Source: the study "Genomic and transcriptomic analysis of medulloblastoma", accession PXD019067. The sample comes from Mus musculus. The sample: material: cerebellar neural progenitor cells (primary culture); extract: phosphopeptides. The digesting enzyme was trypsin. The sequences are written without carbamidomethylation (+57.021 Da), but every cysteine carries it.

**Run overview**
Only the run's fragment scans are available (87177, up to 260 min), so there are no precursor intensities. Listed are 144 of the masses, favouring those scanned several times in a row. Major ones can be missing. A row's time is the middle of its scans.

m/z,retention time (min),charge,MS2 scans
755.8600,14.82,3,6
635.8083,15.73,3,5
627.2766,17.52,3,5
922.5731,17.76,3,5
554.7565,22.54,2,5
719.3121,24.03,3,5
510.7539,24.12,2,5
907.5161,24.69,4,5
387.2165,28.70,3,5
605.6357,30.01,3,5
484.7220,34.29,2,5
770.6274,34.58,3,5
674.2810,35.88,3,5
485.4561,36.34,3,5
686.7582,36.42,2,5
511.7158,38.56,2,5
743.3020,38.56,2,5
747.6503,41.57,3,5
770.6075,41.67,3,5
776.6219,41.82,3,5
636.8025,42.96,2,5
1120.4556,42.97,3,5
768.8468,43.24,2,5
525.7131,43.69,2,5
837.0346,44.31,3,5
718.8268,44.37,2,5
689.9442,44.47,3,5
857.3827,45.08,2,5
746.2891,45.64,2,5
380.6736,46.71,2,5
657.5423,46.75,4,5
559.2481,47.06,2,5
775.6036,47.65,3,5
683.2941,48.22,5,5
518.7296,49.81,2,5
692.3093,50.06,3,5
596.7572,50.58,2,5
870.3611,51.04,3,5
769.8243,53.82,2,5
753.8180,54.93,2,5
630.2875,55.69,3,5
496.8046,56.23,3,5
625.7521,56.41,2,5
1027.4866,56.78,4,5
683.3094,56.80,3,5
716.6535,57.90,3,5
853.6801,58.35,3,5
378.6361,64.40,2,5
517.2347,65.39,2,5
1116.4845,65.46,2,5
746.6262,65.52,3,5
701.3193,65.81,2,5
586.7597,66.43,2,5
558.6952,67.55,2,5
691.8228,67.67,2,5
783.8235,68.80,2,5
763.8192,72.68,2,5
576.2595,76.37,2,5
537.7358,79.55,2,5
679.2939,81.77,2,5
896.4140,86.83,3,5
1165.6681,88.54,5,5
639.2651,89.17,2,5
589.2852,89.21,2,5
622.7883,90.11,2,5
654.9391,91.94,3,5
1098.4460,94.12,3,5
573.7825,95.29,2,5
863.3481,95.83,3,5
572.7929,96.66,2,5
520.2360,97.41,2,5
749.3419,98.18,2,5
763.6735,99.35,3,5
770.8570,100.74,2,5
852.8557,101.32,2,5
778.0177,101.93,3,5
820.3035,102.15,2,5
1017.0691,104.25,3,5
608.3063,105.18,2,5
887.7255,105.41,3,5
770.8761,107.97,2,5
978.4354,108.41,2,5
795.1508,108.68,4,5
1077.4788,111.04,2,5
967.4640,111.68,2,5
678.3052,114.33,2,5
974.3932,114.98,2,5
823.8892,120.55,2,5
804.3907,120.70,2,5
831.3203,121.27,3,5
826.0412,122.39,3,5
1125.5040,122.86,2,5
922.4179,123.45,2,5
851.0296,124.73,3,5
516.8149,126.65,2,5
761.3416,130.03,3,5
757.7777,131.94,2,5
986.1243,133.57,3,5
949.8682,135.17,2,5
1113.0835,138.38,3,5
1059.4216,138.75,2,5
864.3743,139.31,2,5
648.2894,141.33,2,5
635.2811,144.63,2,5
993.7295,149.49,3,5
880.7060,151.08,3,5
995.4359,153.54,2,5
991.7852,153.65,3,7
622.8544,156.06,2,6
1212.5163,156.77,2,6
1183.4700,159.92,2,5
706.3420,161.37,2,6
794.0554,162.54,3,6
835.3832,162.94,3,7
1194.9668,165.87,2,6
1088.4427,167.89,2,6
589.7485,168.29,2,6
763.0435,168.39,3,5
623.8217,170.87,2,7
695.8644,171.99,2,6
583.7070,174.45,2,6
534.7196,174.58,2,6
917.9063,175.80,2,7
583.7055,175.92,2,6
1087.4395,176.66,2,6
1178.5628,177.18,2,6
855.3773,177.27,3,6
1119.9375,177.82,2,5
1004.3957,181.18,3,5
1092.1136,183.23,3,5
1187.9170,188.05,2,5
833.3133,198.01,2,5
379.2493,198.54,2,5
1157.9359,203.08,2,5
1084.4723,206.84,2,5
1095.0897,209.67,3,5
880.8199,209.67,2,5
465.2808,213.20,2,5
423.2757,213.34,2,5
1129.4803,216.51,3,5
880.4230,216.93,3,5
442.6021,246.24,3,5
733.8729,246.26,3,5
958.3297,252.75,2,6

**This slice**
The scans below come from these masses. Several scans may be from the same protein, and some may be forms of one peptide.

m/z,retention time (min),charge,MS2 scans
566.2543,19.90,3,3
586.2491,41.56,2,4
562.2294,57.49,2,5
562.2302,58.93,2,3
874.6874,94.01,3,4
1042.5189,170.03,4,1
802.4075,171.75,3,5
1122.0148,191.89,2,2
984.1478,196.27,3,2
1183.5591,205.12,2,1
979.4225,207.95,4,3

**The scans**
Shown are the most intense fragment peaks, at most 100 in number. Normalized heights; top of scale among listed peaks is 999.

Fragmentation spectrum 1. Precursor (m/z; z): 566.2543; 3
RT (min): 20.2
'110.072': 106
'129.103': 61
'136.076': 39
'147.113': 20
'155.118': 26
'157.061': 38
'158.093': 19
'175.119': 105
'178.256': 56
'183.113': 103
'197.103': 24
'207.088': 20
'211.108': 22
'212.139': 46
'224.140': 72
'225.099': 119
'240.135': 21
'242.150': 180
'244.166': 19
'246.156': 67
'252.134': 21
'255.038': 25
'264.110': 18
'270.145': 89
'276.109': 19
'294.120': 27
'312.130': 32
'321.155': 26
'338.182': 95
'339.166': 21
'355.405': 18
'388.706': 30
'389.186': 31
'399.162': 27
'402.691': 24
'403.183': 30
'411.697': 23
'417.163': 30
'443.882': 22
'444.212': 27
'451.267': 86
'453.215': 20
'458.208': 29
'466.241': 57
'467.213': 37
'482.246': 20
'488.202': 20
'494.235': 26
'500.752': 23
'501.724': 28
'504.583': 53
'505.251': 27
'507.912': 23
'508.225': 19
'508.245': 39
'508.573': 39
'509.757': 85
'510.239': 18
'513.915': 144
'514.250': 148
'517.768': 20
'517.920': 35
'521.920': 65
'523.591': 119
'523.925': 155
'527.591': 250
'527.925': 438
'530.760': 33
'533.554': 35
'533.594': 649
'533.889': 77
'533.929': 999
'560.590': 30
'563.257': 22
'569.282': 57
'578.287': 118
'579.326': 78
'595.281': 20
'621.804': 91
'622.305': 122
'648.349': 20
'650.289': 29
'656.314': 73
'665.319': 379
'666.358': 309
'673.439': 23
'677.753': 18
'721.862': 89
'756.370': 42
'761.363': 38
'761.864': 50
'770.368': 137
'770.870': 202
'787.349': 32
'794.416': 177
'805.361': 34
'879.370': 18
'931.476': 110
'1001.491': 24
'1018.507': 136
Peak identities:
  175.119 y1 +R
  338.182 y2 +Y
  451.267 y3 +I
  579.326 y4 +Q
  666.358 y5 +S
  794.416 y6 +Q
  931.476 y7 +H
  466.241 y7^2
  1018.507 y8 +S
  509.757 y8^2
  578.287 y9^2 +H
  621.804 y10^2 +S
  665.319 y11^2 +S
  443.882 y11^3
  721.862 y12^2 +L
  805.361 y13^2 +S[Phospho]
  255.038 b2 +SS[Phospho]
  158.093 y1-NH3
  321.155 y2-NH3
  648.349 y5-H2O
  388.706 y6-H2O^2
  500.752 y8-H2O^2
  569.282 y9-H2O^2
  656.314 y11-H2O^2
  756.370 y13-H3PO4^2
  157.061 b2-H3PO4
  270.145 b3-H3PO4
  444.212 b5-H3PO4
  403.183 b8-H3PO4^2
  467.213 b9-H3PO4^2
  533.594 prec-H3PO4^3
  197.103 int(SH-CO)
  207.088 int(SH-H2O)
  225.099 int(SH)
  242.150 int(QI)
  294.120 int(SSH-H2O)
  312.130 int(SSH)
  399.162 int(SSHS)
  110.072 imm H
  136.076 imm Y
  533.929 prec-H3PO4^3+i
  622.305 y10^2+i
Interpretation: SS[Phospho]LSSHSHQSQIYR
Probability correct: 0.85
Alternative assignments: S[Phospho]SLSSHSHQSQIYR - 0.15
Same sequence; the site is what is uncertain.
Protein: Protein transport protein Sec16A (Sec16a, E9QAT4)

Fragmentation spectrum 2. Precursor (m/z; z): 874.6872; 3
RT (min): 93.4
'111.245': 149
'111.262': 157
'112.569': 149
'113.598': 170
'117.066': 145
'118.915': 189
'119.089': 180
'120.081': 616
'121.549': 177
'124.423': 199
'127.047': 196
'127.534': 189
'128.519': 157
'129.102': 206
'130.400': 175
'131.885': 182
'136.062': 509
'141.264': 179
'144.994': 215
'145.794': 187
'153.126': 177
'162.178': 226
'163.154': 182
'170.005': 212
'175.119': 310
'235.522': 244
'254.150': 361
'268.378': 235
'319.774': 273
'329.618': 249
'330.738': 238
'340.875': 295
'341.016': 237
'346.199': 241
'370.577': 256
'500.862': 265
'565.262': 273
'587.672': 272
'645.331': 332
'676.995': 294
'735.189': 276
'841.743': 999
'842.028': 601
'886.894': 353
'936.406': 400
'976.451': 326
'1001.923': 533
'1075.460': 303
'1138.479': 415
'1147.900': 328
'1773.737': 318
Peak identities:
  175.119 y1 +R
  936.406 y8
  886.894 y15^2
  1001.923 y17^2 +DD
  1075.460 y18^2 +F
  1138.479 y20-H3PO4^2
  842.028 prec-H3PO4^3
  120.081 imm F
Interpretation: FTGS[Phospho]FDDDAEIHRDPYGEEADR
Probability correct: 0.85
Alternative assignments: FT[Phospho]GSFDDDAEIHRDPYGEEADR - 0.05
Same sequence; the site is what is uncertain.
Protein: Protein transport protein Sec16A (Sec16a, E9QAT4)

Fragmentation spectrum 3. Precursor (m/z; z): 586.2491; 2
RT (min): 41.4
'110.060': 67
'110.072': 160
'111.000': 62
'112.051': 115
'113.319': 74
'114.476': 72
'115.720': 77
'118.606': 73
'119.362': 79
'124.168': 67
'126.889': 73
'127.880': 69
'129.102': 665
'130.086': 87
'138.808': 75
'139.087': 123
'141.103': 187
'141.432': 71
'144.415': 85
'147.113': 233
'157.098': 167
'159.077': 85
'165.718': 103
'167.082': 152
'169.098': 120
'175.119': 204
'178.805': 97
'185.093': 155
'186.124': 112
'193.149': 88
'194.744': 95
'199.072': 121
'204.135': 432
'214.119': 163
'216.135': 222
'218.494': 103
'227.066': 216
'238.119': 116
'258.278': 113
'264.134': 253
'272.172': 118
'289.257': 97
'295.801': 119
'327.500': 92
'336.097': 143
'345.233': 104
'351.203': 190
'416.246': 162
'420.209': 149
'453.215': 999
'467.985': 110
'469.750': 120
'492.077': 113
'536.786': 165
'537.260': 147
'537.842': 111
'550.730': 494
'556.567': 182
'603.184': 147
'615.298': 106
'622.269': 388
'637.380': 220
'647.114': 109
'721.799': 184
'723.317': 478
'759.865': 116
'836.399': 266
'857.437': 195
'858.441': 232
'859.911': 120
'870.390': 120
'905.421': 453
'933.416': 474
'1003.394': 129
Peak identities:
  147.113 y1 +K
  204.135 y2 +G
  420.209 y4 +SE
  622.269 y6 +SD
  723.317 y7 +T
  836.399 y8 +L
  1003.394 y9 +S[Phospho]
  550.730 y10^2 +P
  169.098 b2 +AP
  336.097 b3 +S[Phospho]
  129.102 y1-H2O
  130.086 y1-NH3
  186.124 y2-H2O
  905.421 y9-H3PO4
  453.215 y9-H3PO4^2
  238.119 b3-H3PO4
  351.203 b4-H3PO4
  870.390 b9-H3PO4
  141.103 a2
  537.260 prec-H3PO4^2
Interpretation: APS[Phospho]LTSDSEGK
Probability correct: 0.99
Alternative assignments: nothing close
Protein: Protein transport protein Sec16A (Sec16a, E9QAT4)

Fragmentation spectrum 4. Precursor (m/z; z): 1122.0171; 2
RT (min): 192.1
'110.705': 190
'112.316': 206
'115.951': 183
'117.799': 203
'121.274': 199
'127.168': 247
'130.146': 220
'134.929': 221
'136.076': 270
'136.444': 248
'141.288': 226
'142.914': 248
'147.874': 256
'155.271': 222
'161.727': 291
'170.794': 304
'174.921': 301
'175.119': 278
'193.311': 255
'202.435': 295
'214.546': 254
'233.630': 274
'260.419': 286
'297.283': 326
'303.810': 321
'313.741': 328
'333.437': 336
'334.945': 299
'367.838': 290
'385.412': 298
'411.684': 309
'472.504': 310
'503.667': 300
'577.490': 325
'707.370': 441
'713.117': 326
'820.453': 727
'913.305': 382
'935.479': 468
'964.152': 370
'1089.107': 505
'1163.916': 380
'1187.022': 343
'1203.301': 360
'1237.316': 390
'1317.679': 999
Peak identities:
  175.119 y1 +R
  707.370 y7
  820.453 y8 +L
  935.479 y9 +D
  1317.679 y12 +PVW
Interpretation: TAQDLETS[Phospho]PVWDLGSSSLTR
Probability correct: 0.60
Alternative assignments: TAQDLET[Phospho]SPVWDLGSSSLTR - 0.15; T[Phospho]AQDLETSPVWDLGSSSLTR - 0.15
Same sequence; the site is what is uncertain.
Protein: Protein transport protein Sec16A (Sec16a, E9QAT4)

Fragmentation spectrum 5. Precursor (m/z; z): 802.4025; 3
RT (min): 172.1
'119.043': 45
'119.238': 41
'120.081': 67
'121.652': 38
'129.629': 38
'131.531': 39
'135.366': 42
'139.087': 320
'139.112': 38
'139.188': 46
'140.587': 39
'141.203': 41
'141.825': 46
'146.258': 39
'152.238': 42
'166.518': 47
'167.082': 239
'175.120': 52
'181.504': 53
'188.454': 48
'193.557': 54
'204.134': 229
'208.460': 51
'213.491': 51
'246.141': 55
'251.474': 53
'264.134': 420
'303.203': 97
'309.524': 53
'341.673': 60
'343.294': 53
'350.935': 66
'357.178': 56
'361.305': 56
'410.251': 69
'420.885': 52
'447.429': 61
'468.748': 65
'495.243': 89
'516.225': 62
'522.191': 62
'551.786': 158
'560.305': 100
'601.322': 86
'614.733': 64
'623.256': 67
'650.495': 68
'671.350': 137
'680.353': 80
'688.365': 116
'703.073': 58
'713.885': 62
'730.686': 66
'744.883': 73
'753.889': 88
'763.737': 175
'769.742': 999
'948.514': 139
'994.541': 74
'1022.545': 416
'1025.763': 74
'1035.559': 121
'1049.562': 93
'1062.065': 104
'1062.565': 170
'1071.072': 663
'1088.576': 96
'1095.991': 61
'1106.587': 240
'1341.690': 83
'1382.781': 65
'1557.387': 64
Peak identities:
  204.134 y2 +GK
  303.203 y3 +V
  560.305 y5 +QE
  688.365 y6 +Q
  948.514 y8 +FI
  1049.562 y9 +T
  1106.587 y10 +G
  1022.545 y19^2
  1071.072 y20^2 +P
  1088.576 y10-H2O
  1062.065 y20-H2O^2
  1062.565 y20-NH3^2
  167.082 b2-H3PO4
  264.134 b3-H3PO4
  495.243 b10-H3PO4^2
  551.786 b11-H3PO4^2
  601.322 b12-H3PO4^2
  680.353 b14-H3PO4^2
  753.889 b15-H3PO4^2
  769.742 prec-H3PO4^3
  357.178 int(QEV)
  120.081 imm F
Interpretation: S[Phospho]PPGSARPQELVGTFIQQEVGK
Probability correct: 0.99
Alternative assignments: nothing close
Protein: Protein transport protein Sec16A (Sec16a, E9QAT4)

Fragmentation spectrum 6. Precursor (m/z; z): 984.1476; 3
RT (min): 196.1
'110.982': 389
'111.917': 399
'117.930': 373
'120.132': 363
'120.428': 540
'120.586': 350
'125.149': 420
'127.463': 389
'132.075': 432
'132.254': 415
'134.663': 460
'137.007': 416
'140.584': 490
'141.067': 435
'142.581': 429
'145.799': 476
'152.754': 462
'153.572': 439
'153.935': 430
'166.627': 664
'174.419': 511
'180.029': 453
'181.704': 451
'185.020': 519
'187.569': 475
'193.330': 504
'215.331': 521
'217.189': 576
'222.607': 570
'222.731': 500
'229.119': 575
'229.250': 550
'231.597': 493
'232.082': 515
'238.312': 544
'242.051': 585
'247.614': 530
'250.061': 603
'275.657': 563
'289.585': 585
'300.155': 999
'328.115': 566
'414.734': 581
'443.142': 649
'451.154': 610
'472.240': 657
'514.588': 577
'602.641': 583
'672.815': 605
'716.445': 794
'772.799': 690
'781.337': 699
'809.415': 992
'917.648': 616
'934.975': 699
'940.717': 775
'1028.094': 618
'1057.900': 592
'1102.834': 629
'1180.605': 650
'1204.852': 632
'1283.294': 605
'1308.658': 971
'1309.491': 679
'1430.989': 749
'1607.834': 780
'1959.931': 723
Peak identities:
  809.415 y7
  1180.605 y11
  1308.658 y12 +Q
  229.119 b2 +DL
  300.155 b3 +A
  472.240 b5 +AT
  934.975 y18-H2O^2
Interpretation: DLAATQIS[Phospho]PSPPSPSIQGQSVLSYSPSR
Probability correct: 0.25
Alternative assignments: DLAATQISPSPPS[Phospho]PSIQGQSVLSYSPSR - 0.20; DLAATQISPS[Phospho]PPSPSIQGQSVLSYSPSR - 0.05
Same sequence; the site is what is uncertain.
Protein: Transmembrane protein 209 (Tmem209, Q8BRG8), if the peptide is right

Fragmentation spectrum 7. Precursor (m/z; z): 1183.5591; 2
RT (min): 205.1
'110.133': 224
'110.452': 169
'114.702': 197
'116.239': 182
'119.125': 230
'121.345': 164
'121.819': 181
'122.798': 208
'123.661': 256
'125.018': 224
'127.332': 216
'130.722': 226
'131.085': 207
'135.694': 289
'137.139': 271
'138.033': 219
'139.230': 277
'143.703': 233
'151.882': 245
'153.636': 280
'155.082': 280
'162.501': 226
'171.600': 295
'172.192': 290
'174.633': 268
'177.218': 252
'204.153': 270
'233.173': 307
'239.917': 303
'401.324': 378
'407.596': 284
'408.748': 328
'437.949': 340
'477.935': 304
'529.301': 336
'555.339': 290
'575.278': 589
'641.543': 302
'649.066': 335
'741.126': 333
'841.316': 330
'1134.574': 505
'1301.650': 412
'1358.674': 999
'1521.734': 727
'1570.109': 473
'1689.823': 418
Peak identities:
  575.278 y5
  1301.650 y13
  1358.674 y14 +G
  1521.734 y15 +Y
  1689.823 y17 +PA
  155.082 b2 +GP
  1134.574 prec-H3PO4^2
Interpretation: GPLELS[Phospho]PAYGPPGSALGFPESSR
Probability correct: 0.90
Alternative assignments: nothing close
Protein: Protein transport protein Sec16A (Sec16a, E9QAT4)

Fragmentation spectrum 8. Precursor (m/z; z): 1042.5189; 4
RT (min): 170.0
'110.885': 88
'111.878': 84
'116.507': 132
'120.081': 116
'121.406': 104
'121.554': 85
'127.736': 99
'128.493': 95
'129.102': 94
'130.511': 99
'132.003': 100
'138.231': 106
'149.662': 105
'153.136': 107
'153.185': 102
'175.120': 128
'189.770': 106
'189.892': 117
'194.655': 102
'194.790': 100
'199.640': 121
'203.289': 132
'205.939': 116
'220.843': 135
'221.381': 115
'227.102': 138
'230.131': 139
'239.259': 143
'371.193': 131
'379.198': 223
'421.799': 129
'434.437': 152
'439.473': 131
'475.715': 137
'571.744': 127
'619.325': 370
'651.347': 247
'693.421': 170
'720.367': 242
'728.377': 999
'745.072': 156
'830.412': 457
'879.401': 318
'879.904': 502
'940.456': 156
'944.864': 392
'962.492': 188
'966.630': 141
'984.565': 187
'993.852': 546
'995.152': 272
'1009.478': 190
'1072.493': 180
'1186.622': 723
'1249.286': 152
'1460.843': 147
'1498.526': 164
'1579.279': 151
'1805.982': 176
Peak identities:
  175.120 y1 +R
  728.377 y6
  940.456 y8 +PD
  879.401 y15^2
  1072.493 y19^2
  720.367 b7
  1186.622 b12
  1009.478 y9-H3PO4
  830.412 y15-H3PO4^2
  371.193 int(LQE)
  651.347 int(PPQEAK)
  879.904 y15^2+i
Interpretation: SDPAVLHPGQALPPTTLSLQESGLPPQEAKS[Phospho]PDPEMVPR
Probability correct: 0.60
Alternative assignments: nothing close
Protein: Protein transport protein Sec16A (Sec16a, E9QAT4), if the peptide is right

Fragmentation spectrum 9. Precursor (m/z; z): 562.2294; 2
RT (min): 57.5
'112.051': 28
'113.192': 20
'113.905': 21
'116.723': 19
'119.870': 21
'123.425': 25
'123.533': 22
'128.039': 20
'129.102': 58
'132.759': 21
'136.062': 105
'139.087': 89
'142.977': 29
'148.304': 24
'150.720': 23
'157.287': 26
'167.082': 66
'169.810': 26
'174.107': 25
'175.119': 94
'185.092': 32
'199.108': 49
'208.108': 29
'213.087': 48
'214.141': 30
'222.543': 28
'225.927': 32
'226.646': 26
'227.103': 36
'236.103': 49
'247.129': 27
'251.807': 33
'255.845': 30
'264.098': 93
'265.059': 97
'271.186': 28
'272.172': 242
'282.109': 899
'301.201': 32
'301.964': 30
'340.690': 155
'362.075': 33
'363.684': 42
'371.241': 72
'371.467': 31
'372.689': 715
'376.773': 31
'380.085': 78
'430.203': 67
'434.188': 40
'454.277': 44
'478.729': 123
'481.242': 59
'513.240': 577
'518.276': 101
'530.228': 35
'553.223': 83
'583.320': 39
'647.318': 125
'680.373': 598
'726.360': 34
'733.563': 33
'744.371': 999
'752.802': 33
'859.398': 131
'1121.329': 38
Peak identities:
  175.119 y1 +R
  272.172 y2 +P
  371.241 y3 +V
  518.276 y4 +M[Oxidation]
  647.318 y5 +E
  744.371 y6 +P
  372.689 y6^2
  859.398 y7 +D
  430.203 y7^2
  478.729 y8^2 +P
  265.059 b2 +S[Phospho]P
  380.085 b3 +D
  454.277 y4-CH4SO
  583.320 y5-CH4SO
  680.373 y6-CH4SO
  726.360 y6-H2O
  340.690 y6-CH4SO^2
  363.684 y6-H2O^2
  167.082 b2-H3PO4
  282.109 b3-H3PO4
  362.075 b3-H2O
  513.240 prec-H3PO4^2
  530.228 prec-CH4SO^2
  553.223 prec-H2O^2
  185.092 int(PD-CO)
  199.108 int(PE-CO)
  213.087 int(PD)
  227.103 int(PE)
Interpretation: S[Phospho]PDPEM[Oxidation]VPR
Probability correct: 0.99
Alternative assignments: nothing close
Protein: Protein transport protein Sec16A (Sec16a, E9QAT4)

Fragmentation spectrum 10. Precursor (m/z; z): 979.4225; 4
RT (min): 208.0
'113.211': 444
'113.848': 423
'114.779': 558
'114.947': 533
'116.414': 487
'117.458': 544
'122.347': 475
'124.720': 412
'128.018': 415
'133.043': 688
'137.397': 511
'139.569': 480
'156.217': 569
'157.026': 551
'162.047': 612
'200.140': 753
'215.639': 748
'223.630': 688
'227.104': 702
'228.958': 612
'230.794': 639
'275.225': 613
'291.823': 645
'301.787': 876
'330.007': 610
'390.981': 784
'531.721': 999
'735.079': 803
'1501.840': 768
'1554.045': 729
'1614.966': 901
Peak identities: no assignments
Interpretation: unknown

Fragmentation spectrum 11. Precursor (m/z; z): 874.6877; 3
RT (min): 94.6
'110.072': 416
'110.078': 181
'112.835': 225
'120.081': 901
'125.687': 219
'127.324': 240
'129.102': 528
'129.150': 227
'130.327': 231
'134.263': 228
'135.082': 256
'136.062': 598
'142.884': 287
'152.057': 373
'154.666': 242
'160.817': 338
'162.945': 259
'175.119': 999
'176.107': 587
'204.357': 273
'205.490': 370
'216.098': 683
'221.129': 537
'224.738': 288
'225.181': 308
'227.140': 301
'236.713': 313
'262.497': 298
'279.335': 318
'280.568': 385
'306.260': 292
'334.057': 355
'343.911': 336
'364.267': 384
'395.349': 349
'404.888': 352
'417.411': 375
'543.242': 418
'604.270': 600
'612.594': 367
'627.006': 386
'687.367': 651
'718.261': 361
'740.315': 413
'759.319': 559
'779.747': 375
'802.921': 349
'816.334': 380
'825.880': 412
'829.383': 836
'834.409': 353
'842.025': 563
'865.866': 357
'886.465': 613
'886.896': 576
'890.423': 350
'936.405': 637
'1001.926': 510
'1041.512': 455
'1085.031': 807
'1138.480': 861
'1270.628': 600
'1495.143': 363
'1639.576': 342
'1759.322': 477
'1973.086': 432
Same precursor as scan 2. The peaks in common include that scan's y1, y8, y15^2 and y17^2.
Peak identities:
  175.119 y1 +R
  936.405 y8
  604.270 y10^2 +RD
  829.383 y14^2
  886.896 y15^2 +D
  1001.926 y17^2 +DD
  1138.480 y20-H3PO4^2
  221.129 a2
  842.025 prec-H3PO4^3
  110.072 imm H
  120.081 imm F
Interpretation: FTGS[Phospho]FDDDAEIHRDPYGEEADR
Probability correct: 0.80
Alternative assignments: FT[Phospho]GSFDDDAEIHRDPYGEEADR - 0.10
Same sequence; the site is what is uncertain.
Protein: Protein transport protein Sec16A (Sec16a, E9QAT4)

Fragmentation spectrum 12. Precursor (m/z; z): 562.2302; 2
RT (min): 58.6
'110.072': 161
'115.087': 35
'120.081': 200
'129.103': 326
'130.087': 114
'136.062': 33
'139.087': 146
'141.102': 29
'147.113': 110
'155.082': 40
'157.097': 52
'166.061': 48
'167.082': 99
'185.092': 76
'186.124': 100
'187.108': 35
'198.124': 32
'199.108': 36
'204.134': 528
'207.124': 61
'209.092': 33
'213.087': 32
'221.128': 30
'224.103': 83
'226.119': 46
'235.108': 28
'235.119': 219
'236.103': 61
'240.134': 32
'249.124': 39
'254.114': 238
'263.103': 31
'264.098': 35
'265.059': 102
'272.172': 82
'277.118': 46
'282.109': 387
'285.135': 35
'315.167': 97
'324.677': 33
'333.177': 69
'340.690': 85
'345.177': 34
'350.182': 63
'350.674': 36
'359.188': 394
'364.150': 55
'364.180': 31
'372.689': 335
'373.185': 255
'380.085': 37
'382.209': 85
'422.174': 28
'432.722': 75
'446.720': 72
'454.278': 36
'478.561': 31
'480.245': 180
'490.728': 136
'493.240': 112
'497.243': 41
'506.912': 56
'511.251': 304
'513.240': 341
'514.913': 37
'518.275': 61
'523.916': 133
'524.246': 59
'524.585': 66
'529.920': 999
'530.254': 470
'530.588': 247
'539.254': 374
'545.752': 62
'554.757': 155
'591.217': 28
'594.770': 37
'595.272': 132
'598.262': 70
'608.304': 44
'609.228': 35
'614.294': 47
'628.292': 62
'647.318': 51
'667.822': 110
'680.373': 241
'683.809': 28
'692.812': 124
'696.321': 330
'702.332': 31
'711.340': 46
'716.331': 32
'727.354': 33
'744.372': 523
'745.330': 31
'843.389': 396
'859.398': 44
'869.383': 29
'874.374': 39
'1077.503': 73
Same precursor as scan 9. Shared peaks include scan 9's b2, b3, y2, y4, y5, y6, y6^2 and y7.
Peak identities:
  272.172 y2 +PR
  518.275 y4 +M[Oxidation]V
  647.318 y5 +E
  744.372 y6 +P
  372.689 y6^2
  859.398 y7 +D
  265.059 b2 +S[Phospho]P
  380.085 b3 +D
  454.278 y4-CH4SO
  680.373 y6-CH4SO
  340.690 y6-CH4SO^2
  364.180 y6-NH3^2
  167.082 b2-H3PO4
  282.109 b3-H3PO4
  513.240 prec-H3PO4^2
Interpretation: S[Phospho]PDPEM[Oxidation]VPR
Probability correct: 0.99
Alternative assignments: nothing close
Protein: Protein transport protein Sec16A (Sec16a, E9QAT4)

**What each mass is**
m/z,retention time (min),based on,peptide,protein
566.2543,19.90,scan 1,SS[Phospho]LSSHSHQSQIYR (site uncertain),Sec16a
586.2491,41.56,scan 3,APS[Phospho]LTSDSEGK,Sec16a
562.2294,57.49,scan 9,S[Phospho]PDPEM[Oxidation]VPR,Sec16a
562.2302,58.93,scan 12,S[Phospho]PDPEM[Oxidation]VPR,Sec16a
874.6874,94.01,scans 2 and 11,FTGS[Phospho]FDDDAEIHRDPYGEEADR (site uncertain),Sec16a
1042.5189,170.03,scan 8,SDPAVLHPGQALPPTTLSLQESGLPPQEAKS[Phospho]PDPEMVPR (uncertain),"Sec16a, if the peptide is right"
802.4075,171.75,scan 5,S[Phospho]PPGSARPQELVGTFIQQEVGK,Sec16a
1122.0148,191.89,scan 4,TAQDLETS[Phospho]PVWDLGSSSLTR (site uncertain),Sec16a
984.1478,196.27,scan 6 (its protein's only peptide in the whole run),DLAATQIS[Phospho]PSPPSPSIQGQSVLSYSPSR (only a guess),"Tmem209, if the peptide is right (rests on one peptide)"
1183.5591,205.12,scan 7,GPLELS[Phospho]PAYGPPGSALGFPESSR,Sec16a
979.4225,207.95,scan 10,no label,-

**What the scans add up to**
- Scans 1, 2, 3, 4, 5, 7, 9, 11 and 12: 7 peptides of Protein transport protein Sec16A (Sec16a, E9QAT4). These scans cover residues 554-575, 1339-1360, 1383-1396, 1990-2012, 2043-2051 and 2079-2109 of its 2357 residues. Scan 8 may belong here too.